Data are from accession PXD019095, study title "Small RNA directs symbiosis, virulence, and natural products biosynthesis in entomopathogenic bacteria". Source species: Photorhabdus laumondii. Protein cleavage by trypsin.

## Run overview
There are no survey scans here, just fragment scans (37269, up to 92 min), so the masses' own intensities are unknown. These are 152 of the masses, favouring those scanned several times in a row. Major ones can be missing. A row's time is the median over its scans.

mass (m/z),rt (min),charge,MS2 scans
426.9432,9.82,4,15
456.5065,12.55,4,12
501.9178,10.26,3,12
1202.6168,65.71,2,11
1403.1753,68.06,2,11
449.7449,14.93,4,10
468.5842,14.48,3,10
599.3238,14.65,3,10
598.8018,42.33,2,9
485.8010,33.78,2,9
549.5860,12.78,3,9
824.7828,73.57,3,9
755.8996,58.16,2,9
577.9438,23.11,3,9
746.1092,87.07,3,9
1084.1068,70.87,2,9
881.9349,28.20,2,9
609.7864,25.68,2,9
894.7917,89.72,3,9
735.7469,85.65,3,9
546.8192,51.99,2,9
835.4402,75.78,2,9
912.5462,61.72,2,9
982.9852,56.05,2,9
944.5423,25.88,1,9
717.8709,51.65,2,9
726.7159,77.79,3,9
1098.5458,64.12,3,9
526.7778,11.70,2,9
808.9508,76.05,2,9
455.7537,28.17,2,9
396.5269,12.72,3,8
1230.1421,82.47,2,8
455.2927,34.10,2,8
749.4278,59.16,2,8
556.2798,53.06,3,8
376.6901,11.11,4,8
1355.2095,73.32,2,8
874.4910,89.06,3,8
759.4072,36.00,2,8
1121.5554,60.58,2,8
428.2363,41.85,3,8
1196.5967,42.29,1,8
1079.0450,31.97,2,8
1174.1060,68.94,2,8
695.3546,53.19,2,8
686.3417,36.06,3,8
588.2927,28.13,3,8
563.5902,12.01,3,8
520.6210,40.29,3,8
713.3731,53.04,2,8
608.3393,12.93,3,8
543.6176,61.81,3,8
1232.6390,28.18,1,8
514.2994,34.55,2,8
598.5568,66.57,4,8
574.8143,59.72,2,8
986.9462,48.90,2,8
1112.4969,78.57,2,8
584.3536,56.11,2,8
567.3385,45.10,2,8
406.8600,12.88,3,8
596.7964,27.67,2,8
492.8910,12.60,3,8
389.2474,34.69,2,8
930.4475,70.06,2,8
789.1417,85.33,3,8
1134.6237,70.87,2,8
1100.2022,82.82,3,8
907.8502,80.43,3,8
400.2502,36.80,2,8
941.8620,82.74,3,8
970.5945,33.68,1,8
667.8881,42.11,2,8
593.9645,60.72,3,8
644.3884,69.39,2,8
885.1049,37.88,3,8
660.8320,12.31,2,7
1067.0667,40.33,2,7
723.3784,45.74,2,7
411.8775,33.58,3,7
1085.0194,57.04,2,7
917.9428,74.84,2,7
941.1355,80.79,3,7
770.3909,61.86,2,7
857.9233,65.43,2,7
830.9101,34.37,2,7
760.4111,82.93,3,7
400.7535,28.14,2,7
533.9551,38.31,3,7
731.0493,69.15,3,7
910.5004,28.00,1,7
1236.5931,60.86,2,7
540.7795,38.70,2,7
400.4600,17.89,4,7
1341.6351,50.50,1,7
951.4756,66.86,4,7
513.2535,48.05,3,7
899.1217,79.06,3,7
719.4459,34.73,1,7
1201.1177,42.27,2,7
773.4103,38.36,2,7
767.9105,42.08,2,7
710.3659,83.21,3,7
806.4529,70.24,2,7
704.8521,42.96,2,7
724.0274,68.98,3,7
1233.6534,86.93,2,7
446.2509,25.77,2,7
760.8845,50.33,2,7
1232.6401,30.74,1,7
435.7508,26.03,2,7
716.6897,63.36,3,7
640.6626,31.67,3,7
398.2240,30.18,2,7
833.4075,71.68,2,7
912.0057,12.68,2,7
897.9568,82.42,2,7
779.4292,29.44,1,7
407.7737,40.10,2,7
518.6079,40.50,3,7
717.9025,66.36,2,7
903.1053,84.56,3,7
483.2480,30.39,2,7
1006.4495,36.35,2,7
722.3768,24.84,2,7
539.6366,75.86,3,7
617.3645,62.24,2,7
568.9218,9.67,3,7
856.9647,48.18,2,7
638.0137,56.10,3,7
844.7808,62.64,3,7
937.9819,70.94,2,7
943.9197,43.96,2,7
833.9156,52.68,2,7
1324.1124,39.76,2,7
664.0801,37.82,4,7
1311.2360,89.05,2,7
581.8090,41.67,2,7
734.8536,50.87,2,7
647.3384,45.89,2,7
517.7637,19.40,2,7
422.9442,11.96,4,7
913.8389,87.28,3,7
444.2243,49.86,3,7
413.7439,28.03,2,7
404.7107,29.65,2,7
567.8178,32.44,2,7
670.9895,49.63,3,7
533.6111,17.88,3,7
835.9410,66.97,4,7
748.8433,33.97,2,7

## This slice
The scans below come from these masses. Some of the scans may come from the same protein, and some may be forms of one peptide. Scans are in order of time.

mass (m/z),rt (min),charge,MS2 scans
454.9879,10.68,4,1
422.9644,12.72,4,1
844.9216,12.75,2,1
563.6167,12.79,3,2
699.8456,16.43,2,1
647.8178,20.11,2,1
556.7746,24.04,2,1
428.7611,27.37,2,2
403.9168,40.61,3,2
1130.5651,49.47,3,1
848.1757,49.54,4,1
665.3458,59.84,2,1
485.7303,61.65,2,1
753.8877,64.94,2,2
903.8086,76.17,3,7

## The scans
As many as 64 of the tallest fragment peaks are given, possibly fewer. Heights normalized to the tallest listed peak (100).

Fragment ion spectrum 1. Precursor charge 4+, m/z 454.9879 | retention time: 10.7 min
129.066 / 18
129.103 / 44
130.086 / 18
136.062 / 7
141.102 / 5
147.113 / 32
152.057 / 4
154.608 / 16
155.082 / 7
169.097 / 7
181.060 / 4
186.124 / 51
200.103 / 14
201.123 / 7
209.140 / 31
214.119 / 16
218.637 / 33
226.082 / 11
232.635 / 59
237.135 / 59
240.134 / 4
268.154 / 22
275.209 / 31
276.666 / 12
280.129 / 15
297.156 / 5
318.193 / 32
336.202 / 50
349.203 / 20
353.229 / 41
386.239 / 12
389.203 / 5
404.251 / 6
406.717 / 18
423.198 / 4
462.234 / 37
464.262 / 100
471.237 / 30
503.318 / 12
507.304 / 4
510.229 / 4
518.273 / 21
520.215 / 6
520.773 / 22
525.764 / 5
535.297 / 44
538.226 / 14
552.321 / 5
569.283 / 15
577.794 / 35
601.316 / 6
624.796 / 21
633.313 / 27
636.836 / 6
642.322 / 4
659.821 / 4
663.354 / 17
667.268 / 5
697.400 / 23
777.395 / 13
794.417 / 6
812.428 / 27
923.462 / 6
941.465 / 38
Peak annotations: 147.113 is y1 +K, 275.209 is y2 +K, 404.251 is y3 +E, 503.318 is y4 +V, 697.400 is y6 +GH, 349.203 is y6 2+, 812.428 is y7 +D, 406.717 is y7 2+, 941.465 is y8 +E, 471.237 is y8 2+, 520.773 is y9 2+ +V, 577.794 is y10 2+ +N, 237.135 is b2 +HV, 336.202 is b3 +V, 464.262 is b4 +Q, 232.635 is b4 2+, 535.297 is b5 +A, 268.154 is b5 2+, 663.354 is b6 +Q, 777.395 is b7 +N, 389.203 is b7 2+, 129.103 is y1-H2O, 130.086 is y1-NH3, 386.239 is y3-H2O, 794.417 is y7-H2O, 923.462 is y8-H2O, 462.234 is y8-H2O 2+, 569.283 is y10-NH3 2+, 633.313 is y11-NH3 2+, 318.193 is b3-H2O, 518.273 is b5-NH3, 209.140 is a2, 507.304 is a5, 186.124 is internal NV-CO, 200.103 is internal QA, 214.119 is internal NV, 423.198 is internal GHVE
Match: HVVQAQNVEDGHVEKK (prob. 0.99)

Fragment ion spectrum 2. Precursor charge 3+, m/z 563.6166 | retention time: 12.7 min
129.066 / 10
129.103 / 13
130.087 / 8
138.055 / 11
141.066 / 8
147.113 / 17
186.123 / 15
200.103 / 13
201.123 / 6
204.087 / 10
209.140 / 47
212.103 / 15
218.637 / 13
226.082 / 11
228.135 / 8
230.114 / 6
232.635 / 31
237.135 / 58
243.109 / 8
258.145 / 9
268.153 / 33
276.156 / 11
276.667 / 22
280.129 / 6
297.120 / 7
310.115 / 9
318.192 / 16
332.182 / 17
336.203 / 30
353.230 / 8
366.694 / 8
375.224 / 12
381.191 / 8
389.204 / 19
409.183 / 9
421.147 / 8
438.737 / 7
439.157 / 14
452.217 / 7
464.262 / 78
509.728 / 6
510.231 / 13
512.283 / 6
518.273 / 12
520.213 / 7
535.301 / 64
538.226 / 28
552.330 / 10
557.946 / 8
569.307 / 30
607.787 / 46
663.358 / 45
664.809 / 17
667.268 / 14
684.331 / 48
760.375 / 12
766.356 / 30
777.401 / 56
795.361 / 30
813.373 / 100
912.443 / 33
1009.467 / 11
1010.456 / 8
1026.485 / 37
Compared with scan 1, the neutral mass is about 128.09 Da lighter. Shared peaks include that scan's b4, b4 2+, b5, b5 2+, b6, b7, b7 2+ and y1. Shifted by that mass: that scan's y3 to 276.156 (y2 here), y4 to 375.224 (y3 here), y6 to 569.307 (y5 here), y7 to 684.331 (y6 here), y8 to 813.373 (y7 here).
Peak annotations: 147.113 is y1 +K, 276.156 is y2 +E, 375.224 is y3 +V, 512.283 is y4 +H, 569.307 is y5 +G, 684.331 is y6 +D, 813.373 is y7 +E, 912.443 is y8 +V, 1026.485 is y9 +N, 237.135 is b2 +HV, 336.203 is b3 +V, 464.262 is b4 +Q, 232.635 is b4 2+, 535.301 is b5 +A, 268.153 is b5 2+, 663.358 is b6 +Q, 332.182 is b6 2+, 777.401 is b7 +N, 389.204 is b7 2+, 438.737 is b8 2+ +V, 129.103 is y1-H2O, 130.087 is y1-NH3, 258.145 is y2-H2O, 795.361 is y7-H2O, 1009.467 is y9-NH3, 318.192 is b3-H2O, 518.273 is b5-NH3, 760.375 is b7-NH3, 209.140 is a2, 557.946 is precursor-NH3 3+, 200.103 is internal QA, 228.135 is internal VQ, 243.109 is internal QN, 310.115 is internal DGH, 409.183 is internal DGHV, 439.157 is internal EDGH, 1010.456 is y9-NH3 13C
Match: HVVQAQNVEDGHVEK (prob. 0.99)

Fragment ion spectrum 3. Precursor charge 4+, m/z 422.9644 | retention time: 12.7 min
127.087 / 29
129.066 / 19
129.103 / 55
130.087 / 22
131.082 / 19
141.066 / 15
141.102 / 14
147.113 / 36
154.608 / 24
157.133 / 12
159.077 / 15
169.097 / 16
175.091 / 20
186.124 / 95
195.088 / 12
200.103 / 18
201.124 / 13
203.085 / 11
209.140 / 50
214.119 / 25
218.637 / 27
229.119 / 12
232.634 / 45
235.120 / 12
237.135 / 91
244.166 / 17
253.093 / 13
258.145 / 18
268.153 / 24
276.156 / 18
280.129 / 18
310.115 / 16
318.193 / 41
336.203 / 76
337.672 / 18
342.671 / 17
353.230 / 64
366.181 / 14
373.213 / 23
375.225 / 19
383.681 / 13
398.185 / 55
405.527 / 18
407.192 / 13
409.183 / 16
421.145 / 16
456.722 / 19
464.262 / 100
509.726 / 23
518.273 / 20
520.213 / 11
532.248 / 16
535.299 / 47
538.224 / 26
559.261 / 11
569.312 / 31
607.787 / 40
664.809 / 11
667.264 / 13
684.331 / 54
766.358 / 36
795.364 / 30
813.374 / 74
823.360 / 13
The same neutral mass as scan 2, in a different charge state and at about the same time. The peaks in common include that scan's b4 2+, b5, b5 2+, y1, y2, y3, y6 and y7.
Peak annotations: 147.113 is y1 +K, 276.156 is y2 +E, 375.225 is y3 +V, 684.331 is y6 +DGH, 342.671 is y6 2+, 813.374 is y7 +E, 407.192 is y7 2+, 456.722 is y8 2+ +V, 237.135 is b2 +HV, 336.203 is b3 +V, 464.262 is b4 +Q, 232.634 is b4 2+, 535.299 is b5 +A, 268.153 is b5 2+, 129.103 is y1-H2O, 130.087 is y1-NH3, 258.145 is y2-H2O, 795.364 is y7-H2O, 398.185 is y7-H2O 2+, 318.193 is b3-H2O, 518.273 is b5-NH3, 209.140 is a2, 186.124 is internal NV-CO, 195.088 is internal GH, 200.103 is internal QA, 201.124 is internal VE-CO, 214.119 is internal NV, 229.119 is internal VE, 310.115 is internal DGH, 366.181 is internal HVE, 409.183 is internal DGHV
Match: HVVQAQNVEDGHVEK (prob. 0.99)

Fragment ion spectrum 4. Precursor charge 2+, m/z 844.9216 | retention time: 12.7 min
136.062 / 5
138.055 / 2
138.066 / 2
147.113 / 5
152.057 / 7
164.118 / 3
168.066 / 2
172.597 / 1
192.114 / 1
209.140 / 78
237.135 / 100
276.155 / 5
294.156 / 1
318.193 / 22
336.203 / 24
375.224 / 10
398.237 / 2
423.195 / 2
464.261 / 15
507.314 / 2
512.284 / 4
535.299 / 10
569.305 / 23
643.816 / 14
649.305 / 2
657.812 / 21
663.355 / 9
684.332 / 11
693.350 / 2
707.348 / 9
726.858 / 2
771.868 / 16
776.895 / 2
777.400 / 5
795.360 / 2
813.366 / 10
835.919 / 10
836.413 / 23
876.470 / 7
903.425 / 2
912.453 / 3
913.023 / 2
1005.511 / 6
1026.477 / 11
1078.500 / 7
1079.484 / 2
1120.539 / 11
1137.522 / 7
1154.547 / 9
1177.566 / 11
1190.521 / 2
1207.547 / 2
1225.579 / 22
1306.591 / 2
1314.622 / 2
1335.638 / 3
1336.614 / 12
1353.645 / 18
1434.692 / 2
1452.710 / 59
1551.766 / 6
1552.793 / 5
Same neutral mass as scan 3, in a different charge state and at about the same time. Recurring here: that scan's b3, b4, b5, y1, y2, y3, y6 and y7.
Peak annotations: 147.113 is y1 +K, 276.155 is y2 +E, 375.224 is y3 +V, 512.284 is y4 +H, 569.305 is y5 +G, 684.332 is y6 +D, 813.366 is y7 +E, 1026.477 is y9 +NV, 1154.547 is y10 +Q, 1225.579 is y11 +A, 1353.645 is y12 +Q, 1452.710 is y13 +V, 726.858 is y13 2+, 1551.766 is y14 +V, 237.135 is b2 +HV, 336.203 is b3 +V, 464.261 is b4 +Q, 535.299 is b5 +A, 663.355 is b6 +Q, 777.400 is b7 +N, 876.470 is b8 +V, 1005.511 is b9 +E, 1120.539 is b10 +D, 1177.566 is b11 +G, 1314.622 is b12 +H, 657.812 is b12 2+, 707.348 is b13 2+ +V, 771.868 is b14 2+ +E, 795.360 is y7-H2O, 1137.522 is y10-NH3, 1335.638 is y12-H2O, 1336.614 is y12-NH3, 1434.692 is y13-H2O, 318.193 is b3-H2O, 649.305 is b12-NH3 2+, 209.140 is a2, 835.919 is precursor-H2O 2+, 836.413 is precursor-NH3 2+, 294.156 is internal GHV, 398.237 is internal VVQA, 423.195 is internal GHVE, 1552.793 is y14 13C
Match: HVVQAQNVEDGHVEK (prob. 0.99)

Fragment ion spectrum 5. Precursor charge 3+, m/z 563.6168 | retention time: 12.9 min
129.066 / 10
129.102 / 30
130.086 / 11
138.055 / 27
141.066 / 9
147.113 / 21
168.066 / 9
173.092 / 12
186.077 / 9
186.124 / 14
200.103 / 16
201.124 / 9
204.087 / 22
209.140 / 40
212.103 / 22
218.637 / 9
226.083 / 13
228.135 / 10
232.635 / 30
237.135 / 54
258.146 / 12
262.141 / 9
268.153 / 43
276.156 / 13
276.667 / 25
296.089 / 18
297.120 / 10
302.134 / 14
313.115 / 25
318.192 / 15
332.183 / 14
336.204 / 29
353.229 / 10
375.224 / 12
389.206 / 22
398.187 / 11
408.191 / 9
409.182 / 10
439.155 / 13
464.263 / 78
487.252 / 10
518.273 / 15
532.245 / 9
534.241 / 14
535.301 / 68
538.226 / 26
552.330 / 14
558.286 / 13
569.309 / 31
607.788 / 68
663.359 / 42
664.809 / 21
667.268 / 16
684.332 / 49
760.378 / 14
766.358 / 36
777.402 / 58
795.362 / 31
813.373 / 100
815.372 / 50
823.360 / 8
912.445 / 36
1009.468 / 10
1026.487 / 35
Same neutral mass as scan 4, at another charge and at about the same time. Recurring here: that scan's b7, y1, y2, y3, y5, y6, y7 and y9.
Peak annotations: 147.113 is y1 +K, 276.156 is y2 +E, 375.224 is y3 +V, 569.309 is y5 +GH, 684.332 is y6 +D, 813.373 is y7 +E, 912.445 is y8 +V, 1026.487 is y9 +N, 237.135 is b2 +HV, 336.204 is b3 +V, 464.263 is b4 +Q, 232.635 is b4 2+, 535.301 is b5 +A, 268.153 is b5 2+, 663.359 is b6 +Q, 332.183 is b6 2+, 777.402 is b7 +N, 389.206 is b7 2+, 129.102 is y1-H2O, 130.086 is y1-NH3, 258.146 is y2-H2O, 795.362 is y7-H2O, 398.187 is y7-H2O 2+, 1009.468 is y9-NH3, 318.192 is b3-H2O, 518.273 is b5-NH3, 760.378 is b7-NH3, 209.140 is a2, 200.103 is internal QA, 228.135 is internal VQ, 409.182 is internal DGHV, 439.155 is internal EDGH
Match: HVVQAQNVEDGHVEK (prob. 0.99)

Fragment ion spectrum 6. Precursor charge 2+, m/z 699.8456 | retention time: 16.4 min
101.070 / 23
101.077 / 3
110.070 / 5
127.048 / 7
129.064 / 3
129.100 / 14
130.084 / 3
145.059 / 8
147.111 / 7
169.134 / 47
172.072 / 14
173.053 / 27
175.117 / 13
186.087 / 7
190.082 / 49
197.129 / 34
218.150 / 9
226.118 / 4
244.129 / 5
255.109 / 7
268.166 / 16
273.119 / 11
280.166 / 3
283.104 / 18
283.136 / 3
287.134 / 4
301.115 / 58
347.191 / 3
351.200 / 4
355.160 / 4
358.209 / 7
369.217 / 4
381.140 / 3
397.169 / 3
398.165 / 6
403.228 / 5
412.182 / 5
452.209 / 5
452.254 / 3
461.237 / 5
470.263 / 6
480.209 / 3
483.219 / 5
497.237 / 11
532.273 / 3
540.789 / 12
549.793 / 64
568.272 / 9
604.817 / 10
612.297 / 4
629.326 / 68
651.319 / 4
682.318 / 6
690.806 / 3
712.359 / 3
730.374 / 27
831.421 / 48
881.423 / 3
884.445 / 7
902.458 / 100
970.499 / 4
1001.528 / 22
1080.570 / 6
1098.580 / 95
Peak annotations: 147.111 is y1 +K, 218.150 is y2 +A, 347.191 is y3 +E, 461.237 is y4 +N, 532.273 is y5 +A, 629.326 is y6 +P, 730.374 is y7 +T, 831.421 is y8 +T, 902.458 is y9 +A, 1001.528 is y10 +V, 1098.580 is y11 +P, 549.793 is y11 2+, 173.053 is b2 +N[+0.9840]G, 301.115 is b3 +Q, 398.165 is b4 +P, 497.237 is b5 +V, 568.272 is b6 +A, 129.100 is y1-H2O, 130.084 is y1-NH3, 612.297 is y6-NH3, 712.359 is y7-H2O, 884.445 is y9-H2O, 1080.570 is y11-H2O, 540.789 is y11-H2O 2+, 604.817 is y12-H2O 2+, 283.104 is b3-H2O, 381.140 is b4-NH3, 480.209 is b5-NH3, 145.059 is a2, 273.119 is a3, 169.134 is internal PV-CO, 186.087 is internal GQ, 197.129 is internal PV, 226.118 is internal QP, 268.166 is internal PVA, 283.136 is internal GQP, 369.217 is internal PVAT, 412.182 is internal PANE, 470.263 is internal PVATT, 483.219 is internal PANEA, 101.070 is imm(Q)
Match: N[+0.9840]GQPVATTPANEAK (prob. 0.90)

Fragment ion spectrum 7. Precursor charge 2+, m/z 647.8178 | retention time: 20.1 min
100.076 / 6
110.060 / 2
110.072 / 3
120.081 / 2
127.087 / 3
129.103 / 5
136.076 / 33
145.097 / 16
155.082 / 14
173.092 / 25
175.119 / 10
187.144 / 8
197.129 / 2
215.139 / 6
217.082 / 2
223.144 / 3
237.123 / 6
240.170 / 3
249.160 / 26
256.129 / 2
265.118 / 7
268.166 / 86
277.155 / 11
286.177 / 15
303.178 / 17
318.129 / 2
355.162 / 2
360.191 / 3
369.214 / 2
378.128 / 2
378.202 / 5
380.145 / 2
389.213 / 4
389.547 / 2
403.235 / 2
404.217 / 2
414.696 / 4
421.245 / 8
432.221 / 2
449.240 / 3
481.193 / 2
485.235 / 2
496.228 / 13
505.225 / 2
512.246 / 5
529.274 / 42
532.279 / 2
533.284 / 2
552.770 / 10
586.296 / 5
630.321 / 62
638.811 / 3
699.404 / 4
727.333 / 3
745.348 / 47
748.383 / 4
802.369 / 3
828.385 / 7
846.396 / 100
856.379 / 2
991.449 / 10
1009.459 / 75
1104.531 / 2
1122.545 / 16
Peak annotations: 175.119 is y1 +R, 303.178 is y2 +Q, 432.221 is y3 +E, 529.274 is y4 +P, 630.321 is y5 +T, 745.348 is y6 +D, 846.396 is y7 +T, 1009.459 is y8 +Y, 1122.545 is y9 +L, 173.092 is b2 +AT, 286.177 is b3 +L, 449.240 is b4 +Y, 512.246 is y4-NH3, 727.333 is y6-H2O, 828.385 is y7-H2O, 414.696 is y7-H2O 2+, 991.449 is y8-H2O, 496.228 is y8-H2O 2+, 1104.531 is y9-H2O, 552.770 is y9-H2O 2+, 155.082 is b2-H2O, 268.166 is b3-H2O, 532.279 is b5-H2O, 145.097 is a2, 421.245 is a4, 638.811 is precursor-H2O 2+, 187.144 is internal TL-CO, 197.129 is internal TL-H2O, 215.139 is internal TL, 217.082 is internal TD, 237.123 is internal YT-CO, 249.160 is internal LY-CO, 265.118 is internal YT, 277.155 is internal LY, 318.129 is internal TDT, 355.162 is internal PEQ, 360.191 is internal TLY-H2O, 378.202 is internal TLY, 380.145 is internal YTD, 481.193 is internal YTDT, 136.076 is imm(Y)
Match: ATLYTDTPEQR (prob. 0.99)

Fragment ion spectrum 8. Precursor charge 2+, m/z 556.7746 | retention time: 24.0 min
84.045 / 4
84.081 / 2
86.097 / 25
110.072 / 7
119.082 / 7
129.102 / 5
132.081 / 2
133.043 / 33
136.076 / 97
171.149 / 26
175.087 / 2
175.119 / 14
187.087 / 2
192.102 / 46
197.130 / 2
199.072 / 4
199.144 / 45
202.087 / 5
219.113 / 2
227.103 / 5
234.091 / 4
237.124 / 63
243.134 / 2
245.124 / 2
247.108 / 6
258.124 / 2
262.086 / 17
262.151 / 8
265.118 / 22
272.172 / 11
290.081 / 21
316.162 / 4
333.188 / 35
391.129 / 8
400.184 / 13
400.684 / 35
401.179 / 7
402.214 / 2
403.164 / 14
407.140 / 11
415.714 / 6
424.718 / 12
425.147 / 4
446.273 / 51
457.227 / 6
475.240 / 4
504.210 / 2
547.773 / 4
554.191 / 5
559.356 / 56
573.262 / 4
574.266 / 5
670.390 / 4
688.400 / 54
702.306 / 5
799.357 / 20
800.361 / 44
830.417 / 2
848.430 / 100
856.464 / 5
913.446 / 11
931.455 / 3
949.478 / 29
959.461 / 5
Peak annotations: 175.119 is y1 +R, 262.151 is y2 +S, 333.188 is y3 +A, 446.273 is y4 +I, 559.356 is y5 +I, 688.400 is y6 +E, 848.430 is y7 +C[+57.0215], 424.718 is y7 2+, 949.478 is y8 +T, 475.240 is y8 2+, 265.118 is b2 +YT, 425.147 is b3 +C[+57.0215], 554.191 is b4 +E, 245.124 is y2-NH3, 316.162 is y3-NH3, 670.390 is y6-H2O, 830.417 is y7-H2O, 415.714 is y7-H2O 2+, 247.108 is b2-H2O, 407.140 is b3-H2O, 237.124 is a2, 547.773 is precursor-H2O 2+, 234.091 is internal TC[+57.0215]-CO, 243.134 is internal EI, 262.086 is internal TC[+57.0215], 290.081 is internal C[+57.0215]E, 391.129 is internal TC[+57.0215]E, 403.164 is internal C[+57.0215]EI, 504.210 is internal TC[+57.0215]EI, 84.045 is imm(E-H2O), 86.097 is imm(L/I), 133.043 is imm(C(cam)), 136.076 is imm(Y)
Match: YTC[+57.0215]EIIASR (prob. 0.99)

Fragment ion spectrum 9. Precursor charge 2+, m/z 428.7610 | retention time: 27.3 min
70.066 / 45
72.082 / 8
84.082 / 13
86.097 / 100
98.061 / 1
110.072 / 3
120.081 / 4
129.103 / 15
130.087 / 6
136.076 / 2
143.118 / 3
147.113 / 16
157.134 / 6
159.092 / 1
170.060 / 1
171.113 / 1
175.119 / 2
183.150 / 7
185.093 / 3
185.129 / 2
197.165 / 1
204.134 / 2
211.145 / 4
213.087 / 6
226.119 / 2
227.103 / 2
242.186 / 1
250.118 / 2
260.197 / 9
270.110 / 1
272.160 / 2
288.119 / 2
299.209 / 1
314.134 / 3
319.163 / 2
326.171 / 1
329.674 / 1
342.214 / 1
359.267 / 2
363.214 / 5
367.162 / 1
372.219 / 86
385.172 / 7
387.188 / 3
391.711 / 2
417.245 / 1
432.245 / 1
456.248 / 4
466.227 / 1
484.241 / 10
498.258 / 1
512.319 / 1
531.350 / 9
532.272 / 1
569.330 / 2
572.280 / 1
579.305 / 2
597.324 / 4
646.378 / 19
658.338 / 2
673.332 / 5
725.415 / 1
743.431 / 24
Peak annotations: 147.113 is y1 +K, 260.197 is y2 +L, 359.267 is y3 +V, 531.350 is y5 +TA, 646.378 is y6 +D, 743.431 is y7 +P, 372.219 is y7 2+, 211.145 is b2 +LP, 326.171 is b3 +D, 498.258 is b5 +TA, 597.324 is b6 +V, 129.103 is y1-H2O, 130.087 is y1-NH3, 242.186 is y2-H2O, 725.415 is y7-H2O, 363.214 is y7-H2O 2+, 183.150 is a2, 569.330 is a6, 143.118 is internal AV-CO, 171.113 is internal AV, 185.093 is internal PD-CO, 213.087 is internal PD, 270.110 is internal DTA-H2O, 272.160 is internal TAV, 288.119 is internal DTA, 314.134 is internal PDT, 385.172 is internal PDTA, 387.188 is internal DTAV, 484.241 is internal PDTAV, 70.066 is imm(P), 72.082 is imm(V), 84.082 is imm(K-NH3), 86.097 is imm(L/I)
Match: LPDTAVLK (prob. 0.99)

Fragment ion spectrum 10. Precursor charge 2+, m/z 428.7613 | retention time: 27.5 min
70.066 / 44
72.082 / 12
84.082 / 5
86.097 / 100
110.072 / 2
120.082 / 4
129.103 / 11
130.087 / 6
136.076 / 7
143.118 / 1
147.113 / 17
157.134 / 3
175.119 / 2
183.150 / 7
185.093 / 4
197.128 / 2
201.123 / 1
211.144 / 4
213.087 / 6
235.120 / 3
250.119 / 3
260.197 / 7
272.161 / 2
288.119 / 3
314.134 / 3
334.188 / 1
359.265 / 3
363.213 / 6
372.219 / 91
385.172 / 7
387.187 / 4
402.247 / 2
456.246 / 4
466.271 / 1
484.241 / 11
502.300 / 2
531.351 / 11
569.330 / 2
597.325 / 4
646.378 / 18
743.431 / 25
Same precursor as scan 9 and at about the same time. Recurring here: that scan's b6, y1, y2, y3, y5, y6, y7 and y7 2+.
Peak annotations: 147.113 is y1 +K, 260.197 is y2 +L, 359.265 is y3 +V, 531.351 is y5 +TA, 646.378 is y6 +D, 743.431 is y7 +P, 372.219 is y7 2+, 211.144 is b2 +LP, 597.325 is b6, 129.103 is y1-H2O, 130.087 is y1-NH3, 363.213 is y7-H2O 2+, 183.150 is a2, 569.330 is a6, 185.093 is internal PD-CO, 213.087 is internal PD, 272.161 is internal TAV, 288.119 is internal DTA, 314.134 is internal PDT, 385.172 is internal PDTA, 387.187 is internal DTAV, 484.241 is internal PDTAV, 70.066 is imm(P), 72.082 is imm(V), 84.082 is imm(K-NH3), 86.097 is imm(L/I)
Match: LPDTAVLK (prob. 0.99)

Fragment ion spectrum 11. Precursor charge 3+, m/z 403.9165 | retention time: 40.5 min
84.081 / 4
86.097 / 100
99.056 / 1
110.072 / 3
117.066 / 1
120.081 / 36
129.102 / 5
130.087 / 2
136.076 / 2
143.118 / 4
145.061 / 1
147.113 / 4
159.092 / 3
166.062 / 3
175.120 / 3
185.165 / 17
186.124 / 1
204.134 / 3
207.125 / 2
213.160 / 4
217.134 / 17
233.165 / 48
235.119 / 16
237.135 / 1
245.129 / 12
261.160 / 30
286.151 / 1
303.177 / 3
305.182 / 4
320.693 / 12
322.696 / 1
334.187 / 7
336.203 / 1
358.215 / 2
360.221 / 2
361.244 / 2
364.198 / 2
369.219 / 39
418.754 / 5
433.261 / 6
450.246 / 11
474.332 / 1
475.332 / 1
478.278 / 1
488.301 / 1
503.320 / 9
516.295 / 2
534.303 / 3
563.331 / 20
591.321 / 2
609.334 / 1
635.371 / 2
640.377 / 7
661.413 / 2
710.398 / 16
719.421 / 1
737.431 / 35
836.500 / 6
Peak annotations: 147.113 is y1 +K, 204.134 is y2 +G, 305.182 is y3 +T, 503.320 is y5 +VV, 640.377 is y6 +H, 320.693 is y6 2+, 737.431 is y7 +P, 369.219 is y7 2+, 836.500 is y8 +V, 418.754 is y8 2+, 261.160 is b2 +IF, 129.102 is y1-H2O, 130.087 is y1-NH3, 186.124 is y2-H2O, 719.421 is y7-H2O, 233.165 is a2, 185.165 is internal IV-CO, 207.125 is internal PH-CO, 213.160 is internal IV, 235.119 is internal PH, 237.135 is internal HV, 334.187 is internal VPH, 336.203 is internal HVV, 433.261 is internal VPHV, 534.303 is internal PHVVT, 591.321 is internal PHVVTG, 84.081 is imm(K-NH3), 86.097 is imm(L/I), 110.072 is imm(H), 120.081 is imm(F)
Match: IFIVPHVVTGK (prob. 0.99)

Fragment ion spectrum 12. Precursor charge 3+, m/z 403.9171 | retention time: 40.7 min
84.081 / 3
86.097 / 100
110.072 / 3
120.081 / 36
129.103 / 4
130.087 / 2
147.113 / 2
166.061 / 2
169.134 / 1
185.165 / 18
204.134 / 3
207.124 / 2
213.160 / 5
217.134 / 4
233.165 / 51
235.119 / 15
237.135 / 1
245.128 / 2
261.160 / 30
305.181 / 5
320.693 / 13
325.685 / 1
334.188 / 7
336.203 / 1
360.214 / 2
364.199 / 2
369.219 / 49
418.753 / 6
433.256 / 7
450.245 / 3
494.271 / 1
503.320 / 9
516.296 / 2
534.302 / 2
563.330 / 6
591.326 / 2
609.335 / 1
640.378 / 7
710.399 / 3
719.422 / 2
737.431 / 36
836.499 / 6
Same precursor as scan 11 and at about the same time. Recurring here: that scan's y3, y5, y6, y6 2+, y7, y7 2+, y8 and y8 2+.
Peak annotations: 147.113 is y1 +K, 204.134 is y2 +G, 305.181 is y3 +T, 503.320 is y5 +VV, 640.378 is y6 +H, 320.693 is y6 2+, 737.431 is y7 +P, 369.219 is y7 2+, 836.499 is y8 +V, 418.753 is y8 2+, 261.160 is b2 +IF, 129.103 is y1-H2O, 130.087 is y1-NH3, 719.422 is y7-H2O, 360.214 is y7-H2O 2+, 233.165 is a2, 185.165 is internal IV-CO, 207.124 is internal PH-CO, 213.160 is internal IV, 235.119 is internal PH, 237.135 is internal HV, 334.188 is internal VPH, 336.203 is internal HVV, 433.256 is internal VPHV, 534.302 is internal PHVVT, 591.326 is internal PHVVTG, 84.081 is imm(K-NH3), 86.097 is imm(L/I), 110.072 is imm(H), 120.081 is imm(F)
Match: IFIVPHVVTGK (prob. 0.99)

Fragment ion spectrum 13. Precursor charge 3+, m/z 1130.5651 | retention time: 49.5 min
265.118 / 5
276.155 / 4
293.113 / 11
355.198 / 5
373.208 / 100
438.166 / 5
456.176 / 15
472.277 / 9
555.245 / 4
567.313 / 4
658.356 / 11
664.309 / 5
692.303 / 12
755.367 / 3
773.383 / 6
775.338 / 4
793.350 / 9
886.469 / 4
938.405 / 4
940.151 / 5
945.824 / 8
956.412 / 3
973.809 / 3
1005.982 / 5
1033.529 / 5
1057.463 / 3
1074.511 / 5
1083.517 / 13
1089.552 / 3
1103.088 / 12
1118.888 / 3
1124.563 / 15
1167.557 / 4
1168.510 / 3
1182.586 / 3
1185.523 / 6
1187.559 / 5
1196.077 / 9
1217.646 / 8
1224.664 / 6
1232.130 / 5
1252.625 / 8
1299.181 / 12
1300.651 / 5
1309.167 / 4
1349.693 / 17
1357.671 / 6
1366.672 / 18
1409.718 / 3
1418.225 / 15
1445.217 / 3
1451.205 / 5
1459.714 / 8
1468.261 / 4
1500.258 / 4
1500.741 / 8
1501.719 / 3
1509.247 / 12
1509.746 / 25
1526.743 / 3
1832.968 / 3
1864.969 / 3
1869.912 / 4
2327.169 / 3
Peak annotations: 276.155 is y2 +EK, 373.208 is y3 +P, 472.277 is y4 +V, 658.356 is y5 +W, 773.383 is y6 +D, 886.469 is y7 +I, 1224.664 is y10 +PQI, 1864.969 is y16, 1103.088 is y19 2+ +PSR, 1217.646 is y21 2+ +TQ, 1299.181 is y22 2+ +Y, 1349.693 is y23 2+ +T, 1418.225 is y24 2+ +H, 293.113 is b2 +EY, 456.176 is b3 +Y, 555.245 is b4 +V, 692.303 is b5 +H, 793.350 is b6 +T, 956.412 is b7 +Y, 1057.463 is b8 +T, 1185.523 is b9 +Q, 1083.517 is b18 2+, 1196.077 is b20 2+ +PQ, 1252.625 is b21 2+ +I, 1309.167 is b22 2+ +I, 1366.672 is b23 2+ +D, 1459.714 is b24 2+ +W, 1509.247 is b25 2+ +V, 355.198 is y3-H2O, 755.367 is y6-H2O, 1509.746 is y13-NH3, 1409.718 is y24-NH3 2+, 438.166 is b3-H2O, 775.338 is b6-H2O, 938.405 is b7-H2O, 1074.511 is b18-H2O 2+, 1187.559 is b20-NH3 2+, 1300.651 is b22-NH3 2+, 1357.671 is b23-H2O 2+, 1451.205 is b24-NH3 2+, 1500.741 is b25-NH3 2+, 265.118 is a2, 664.309 is a5, 1124.563 is precursor-H2O 3+, 567.313 is internal PQIID
Match: EYYVHTYTQPSRPQITSNPQIIDWVPEK (prob. 0.99)

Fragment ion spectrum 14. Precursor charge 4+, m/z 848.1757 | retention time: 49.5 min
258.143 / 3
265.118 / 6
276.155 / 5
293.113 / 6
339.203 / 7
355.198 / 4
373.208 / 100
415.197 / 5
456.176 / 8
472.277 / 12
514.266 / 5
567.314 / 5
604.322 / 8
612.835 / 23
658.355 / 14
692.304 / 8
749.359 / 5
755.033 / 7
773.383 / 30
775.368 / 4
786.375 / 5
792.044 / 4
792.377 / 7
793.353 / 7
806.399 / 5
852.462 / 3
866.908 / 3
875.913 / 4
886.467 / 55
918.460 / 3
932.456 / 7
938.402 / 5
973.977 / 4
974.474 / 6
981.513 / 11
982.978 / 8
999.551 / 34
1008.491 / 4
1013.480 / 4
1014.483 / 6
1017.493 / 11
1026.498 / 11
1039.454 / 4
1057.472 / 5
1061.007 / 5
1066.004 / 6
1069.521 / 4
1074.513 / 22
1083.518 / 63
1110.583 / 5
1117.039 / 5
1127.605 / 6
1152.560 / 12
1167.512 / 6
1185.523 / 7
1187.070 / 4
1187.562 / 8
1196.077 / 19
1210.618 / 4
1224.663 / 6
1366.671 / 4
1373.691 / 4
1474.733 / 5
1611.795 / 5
Same neutral mass as scan 13, in a different charge state and at about the same time. The peaks in common include that scan's b23 2+, y2, y3, y4, y5, y6, y7 and y10.
Peak annotations: 276.155 is y2 +EK, 373.208 is y3 +P, 472.277 is y4 +V, 658.355 is y5 +W, 773.383 is y6 +D, 886.467 is y7 +I, 999.551 is y8 +I, 1127.605 is y9 +Q, 1224.663 is y10 +P, 612.835 is y10 2+, 293.113 is b2 +EY, 456.176 is b3 +Y, 692.304 is b5 +VH, 793.353 is b6 +T, 1057.472 is b8 +YT, 1185.523 is b9 +Q, 875.913 is b14 2+, 932.456 is b15 2+ +I, 982.978 is b16 2+ +T, 1026.498 is b17 2+ +S, 1083.518 is b18 2+ +N, 755.033 is b19 3+ +P, 1196.077 is b20 2+ +Q, 1366.671 is b23 2+ +IID, 258.143 is y2-H2O, 355.198 is y3-H2O, 1110.583 is y9-NH3, 604.322 is y10-NH3 2+, 938.402 is b7-H2O, 1039.454 is b8-H2O, 1167.512 is b9-H2O, 866.908 is b14-H2O 2+, 973.977 is b16-H2O 2+, 974.474 is b16-NH3 2+, 1017.493 is b17-H2O 2+, 1074.513 is b18-H2O 2+, 1187.070 is b20-H2O 2+, 1187.562 is b20-NH3 2+, 265.118 is a2, 339.203 is internal PQI, 415.197 is internal IDW, 514.266 is internal IDWV, 567.314 is internal PQIID
Match: EYYVHTYTQPSRPQITSNPQIIDWVPEK (prob. 0.99)

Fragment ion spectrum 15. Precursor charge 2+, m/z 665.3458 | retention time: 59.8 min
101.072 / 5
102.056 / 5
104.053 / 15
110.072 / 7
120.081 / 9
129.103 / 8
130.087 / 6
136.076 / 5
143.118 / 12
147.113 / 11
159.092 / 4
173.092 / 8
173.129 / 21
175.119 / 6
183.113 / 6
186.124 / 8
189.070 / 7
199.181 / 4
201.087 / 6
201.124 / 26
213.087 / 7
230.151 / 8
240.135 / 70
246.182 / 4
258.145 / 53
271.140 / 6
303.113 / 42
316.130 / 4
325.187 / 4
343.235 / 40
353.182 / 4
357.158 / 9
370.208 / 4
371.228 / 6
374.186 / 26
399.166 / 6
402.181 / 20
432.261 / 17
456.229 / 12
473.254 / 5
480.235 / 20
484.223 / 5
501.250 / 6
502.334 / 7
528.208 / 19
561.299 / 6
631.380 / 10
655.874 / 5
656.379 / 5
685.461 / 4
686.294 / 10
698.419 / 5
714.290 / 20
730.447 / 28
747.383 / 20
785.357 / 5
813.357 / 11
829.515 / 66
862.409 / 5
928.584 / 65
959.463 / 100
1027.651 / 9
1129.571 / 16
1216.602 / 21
Peak annotations: 147.113 is y1 +K, 246.182 is y2 +V, 432.261 is y3 +W, 561.299 is y4 +E, 747.383 is y5 +W, 862.409 is y6 +D, 959.463 is y7 +P, 480.235 is y7 2+, 1129.571 is y9 +GL, 1216.602 is y10 +S, 201.124 is b2 +IS, 258.145 is b3 +G, 371.228 is b4 +L, 129.103 is y1-H2O, 130.087 is y1-NH3, 183.113 is b2-H2O, 240.135 is b3-H2O, 173.129 is a2, 230.151 is a3, 343.235 is a4, 213.087 is internal PD, 316.130 is internal WE, 399.166 is internal PDW, 528.208 is internal PDWE, 714.290 is internal PDWEW, 813.357 is internal PDWEWV, 102.056 is imm(E), 159.092 is imm(W)
Match: ISGLPDWEWVK (prob. 0.99)

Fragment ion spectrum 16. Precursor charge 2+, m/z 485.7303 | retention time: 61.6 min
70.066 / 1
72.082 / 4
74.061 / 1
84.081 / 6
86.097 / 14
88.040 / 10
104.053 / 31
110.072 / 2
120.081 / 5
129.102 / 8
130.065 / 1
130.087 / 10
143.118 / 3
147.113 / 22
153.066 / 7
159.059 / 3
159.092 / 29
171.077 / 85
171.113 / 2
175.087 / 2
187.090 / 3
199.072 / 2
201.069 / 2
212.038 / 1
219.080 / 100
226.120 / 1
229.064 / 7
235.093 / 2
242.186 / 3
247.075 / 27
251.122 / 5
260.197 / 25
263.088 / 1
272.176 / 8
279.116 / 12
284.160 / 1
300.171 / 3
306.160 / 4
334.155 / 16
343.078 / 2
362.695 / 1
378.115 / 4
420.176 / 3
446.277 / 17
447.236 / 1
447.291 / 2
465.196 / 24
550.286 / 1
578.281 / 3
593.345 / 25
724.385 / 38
Peak annotations: 147.113 is y1 +K, 260.197 is y2 +I, 446.277 is y3 +W, 593.345 is y4 +F, 724.385 is y5 +M, 362.695 is y5 2+, 247.075 is b2 +DM, 378.115 is b3 +M, 129.102 is y1-H2O, 130.087 is y1-NH3, 242.186 is y2-H2O, 229.064 is b2-H2O, 88.040 is a1, 219.080 is a2, 235.093 is internal MM-CO, 251.122 is internal MF-CO, 263.088 is internal MM, 272.176 is internal WI-CO, 279.116 is internal MF, 300.171 is internal WI, 306.160 is internal FW-CO, 334.155 is internal FW, 447.236 is internal FWI, 465.196 is internal MFW, 578.281 is internal MFWI, 84.081 is imm(K-NH3), 86.097 is imm(L/I), 104.053 is imm(M), 120.081 is imm(F), 159.092 is imm(W)
Match: DMMFWIK (prob. 0.99)

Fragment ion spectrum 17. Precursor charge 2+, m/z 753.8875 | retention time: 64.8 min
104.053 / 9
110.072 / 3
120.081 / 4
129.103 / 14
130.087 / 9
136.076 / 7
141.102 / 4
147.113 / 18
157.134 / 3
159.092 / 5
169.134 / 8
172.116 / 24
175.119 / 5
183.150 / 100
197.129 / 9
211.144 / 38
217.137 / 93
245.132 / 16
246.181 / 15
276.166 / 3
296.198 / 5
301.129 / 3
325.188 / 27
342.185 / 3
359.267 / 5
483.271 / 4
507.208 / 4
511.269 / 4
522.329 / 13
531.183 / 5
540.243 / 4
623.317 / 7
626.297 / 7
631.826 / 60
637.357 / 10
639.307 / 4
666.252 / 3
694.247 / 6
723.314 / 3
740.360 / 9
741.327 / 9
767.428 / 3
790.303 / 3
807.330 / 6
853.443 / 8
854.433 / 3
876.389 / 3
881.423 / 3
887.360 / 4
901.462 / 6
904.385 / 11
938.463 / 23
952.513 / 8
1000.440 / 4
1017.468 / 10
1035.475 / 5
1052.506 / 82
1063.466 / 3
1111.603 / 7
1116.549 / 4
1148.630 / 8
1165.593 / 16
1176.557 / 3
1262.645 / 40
Peak annotations: 147.113 is y1 +K, 246.181 is y2 +V, 359.267 is y3 +I, 522.329 is y4 +Y, 637.357 is y5 +D, 938.463 is y7 +WD, 1052.506 is y8 +N, 1165.593 is y9 +I, 1262.645 is y10 +P, 631.826 is y10 2+, 245.132 is b2 +MI, 342.185 is b3 +P, 129.103 is y1-H2O, 130.087 is y1-NH3, 1035.475 is y8-NH3, 623.317 is y10-NH3 2+, 217.137 is a2, 183.150 is internal IP-CO, 211.144 is internal IP, 301.129 is internal NW, 325.188 is internal PIN, 507.208 is internal DDYI, 511.269 is internal PINW, 531.183 is internal NWDD, 626.297 is internal PINWD, 741.327 is internal PINWDD, 104.053 is imm(M), 136.076 is imm(Y), 159.092 is imm(W)
Match: MIPINWDDYIVK (prob. 0.99)

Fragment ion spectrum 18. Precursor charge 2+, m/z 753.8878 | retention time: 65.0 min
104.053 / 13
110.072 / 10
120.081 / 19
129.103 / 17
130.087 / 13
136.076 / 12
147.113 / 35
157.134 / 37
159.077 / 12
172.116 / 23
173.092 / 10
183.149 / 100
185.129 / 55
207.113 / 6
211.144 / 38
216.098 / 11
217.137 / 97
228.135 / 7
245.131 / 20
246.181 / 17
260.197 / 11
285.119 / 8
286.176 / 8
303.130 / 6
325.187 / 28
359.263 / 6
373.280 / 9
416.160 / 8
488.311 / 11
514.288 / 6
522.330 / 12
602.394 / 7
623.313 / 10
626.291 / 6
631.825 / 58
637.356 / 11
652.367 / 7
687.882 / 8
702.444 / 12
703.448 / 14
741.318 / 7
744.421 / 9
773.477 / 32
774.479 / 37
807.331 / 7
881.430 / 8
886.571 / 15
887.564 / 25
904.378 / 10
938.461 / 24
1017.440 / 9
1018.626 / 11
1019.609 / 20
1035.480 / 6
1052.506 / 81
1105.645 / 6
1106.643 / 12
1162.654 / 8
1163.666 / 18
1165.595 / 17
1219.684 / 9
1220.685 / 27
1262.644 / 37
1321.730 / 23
The same precursor as scan 17 and at about the same time. The peaks in common include scan 17's y3, y4, y5, y7, y8, y9, y10 and y10 2+.
Peak annotations: 147.113 is y1 +K, 246.181 is y2 +V, 359.263 is y3 +I, 522.330 is y4 +Y, 637.356 is y5 +D, 938.461 is y7 +WD, 1052.506 is y8 +N, 1165.595 is y9 +I, 1262.644 is y10 +P, 631.825 is y10 2+, 245.131 is b2 +MI, 129.103 is y1-H2O, 130.087 is y1-NH3, 1035.480 is y8-NH3, 623.313 is y10-NH3 2+, 217.137 is a2, 325.187 is internal PIN, 416.160 is internal NWD, 626.291 is internal PINWD, 741.318 is internal PINWDD, 104.053 is imm(M), 136.076 is imm(Y)
Match: MIPINWDDYIVK (prob. 0.99)

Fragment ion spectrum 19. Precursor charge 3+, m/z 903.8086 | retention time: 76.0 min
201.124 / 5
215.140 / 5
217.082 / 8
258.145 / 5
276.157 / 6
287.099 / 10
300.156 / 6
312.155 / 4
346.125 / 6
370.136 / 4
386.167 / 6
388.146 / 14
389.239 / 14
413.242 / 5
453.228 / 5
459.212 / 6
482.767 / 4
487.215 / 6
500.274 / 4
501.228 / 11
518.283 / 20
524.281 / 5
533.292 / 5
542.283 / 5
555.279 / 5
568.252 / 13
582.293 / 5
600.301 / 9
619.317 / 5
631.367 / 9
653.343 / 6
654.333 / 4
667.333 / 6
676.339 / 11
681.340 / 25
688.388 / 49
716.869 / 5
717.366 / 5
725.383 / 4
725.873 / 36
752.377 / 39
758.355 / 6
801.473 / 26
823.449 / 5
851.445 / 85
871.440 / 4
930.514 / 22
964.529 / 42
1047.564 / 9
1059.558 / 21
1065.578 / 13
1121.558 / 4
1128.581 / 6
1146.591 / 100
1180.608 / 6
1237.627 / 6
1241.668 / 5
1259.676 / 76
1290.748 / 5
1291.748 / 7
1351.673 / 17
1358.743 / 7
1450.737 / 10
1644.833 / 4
Peak annotations: no assignments
Match: no peptide assigned

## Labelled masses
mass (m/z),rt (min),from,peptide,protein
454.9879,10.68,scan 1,HVVQAQNVEDGHVEKK,Uncharacterized protein (A0A6L9JJL7)
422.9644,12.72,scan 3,HVVQAQNVEDGHVEK,Uncharacterized protein (A0A6L9JJL7)
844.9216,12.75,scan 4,HVVQAQNVEDGHVEK,Uncharacterized protein (A0A6L9JJL7)
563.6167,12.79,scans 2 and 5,HVVQAQNVEDGHVEK,Uncharacterized protein (A0A6L9JJL7)
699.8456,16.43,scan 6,N[+0.9840]GQPVATTPANEAK,Uncharacterized protein (A0A6L9JJL7)
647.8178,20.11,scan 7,ATLYTDTPEQR,Uncharacterized protein (A0A6L9JJL7)
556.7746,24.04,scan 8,YTC[+57.0215]EIIASR,Photorhabdus luminescens subsp. laumondii TTO1 complete genome segment 1/17 (Q7N9N8)
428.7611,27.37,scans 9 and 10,LPDTAVLK,Photorhabdus luminescens subsp. laumondii TTO1 complete genome segment 1/17 (Q7N9N8)
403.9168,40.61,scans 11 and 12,IFIVPHVVTGK,Photorhabdus luminescens subsp. laumondii TTO1 complete genome segment 1/17 (Q7N9N8)
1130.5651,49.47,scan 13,EYYVHTYTQPSRPQITSNPQIIDWVPEK,Photorhabdus luminescens subsp. laumondii TTO1 complete genome segment 1/17 (Q7N9N8)
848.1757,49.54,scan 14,EYYVHTYTQPSRPQITSNPQIIDWVPEK,Photorhabdus luminescens subsp. laumondii TTO1 complete genome segment 1/17 (Q7N9N8)
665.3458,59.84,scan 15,ISGLPDWEWVK,Uncharacterized protein (A0A6L9JJL7)
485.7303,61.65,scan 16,DMMFWIK,Photorhabdus luminescens subsp. laumondii TTO1 complete genome segment 1/17 (Q7N9N8)
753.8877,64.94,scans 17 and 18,MIPINWDDYIVK,Uncharacterized protein (A0A6L9JJL7)
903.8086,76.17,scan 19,unknown,-

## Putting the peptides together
- Scans 1, 2, 3, 4, 5, 6, 7, 15, 17 and 18: 6 peptides of Uncharacterized protein (GPY51_04280, A0A6L9JJL7). These scans cover residues 132-145, 156-171, 193-214 and 275-286 of its 339 residues.
- Scans 8, 9, 10, 11, 12, 13, 14 and 16: 5 peptides of Photorhabdus luminescens subsp. laumondii TTO1 complete genome segment 1/17 (plu0279, Q7N9N8). These scans cover residues 6-33, 79-93 and 98-117 of its 229 residues.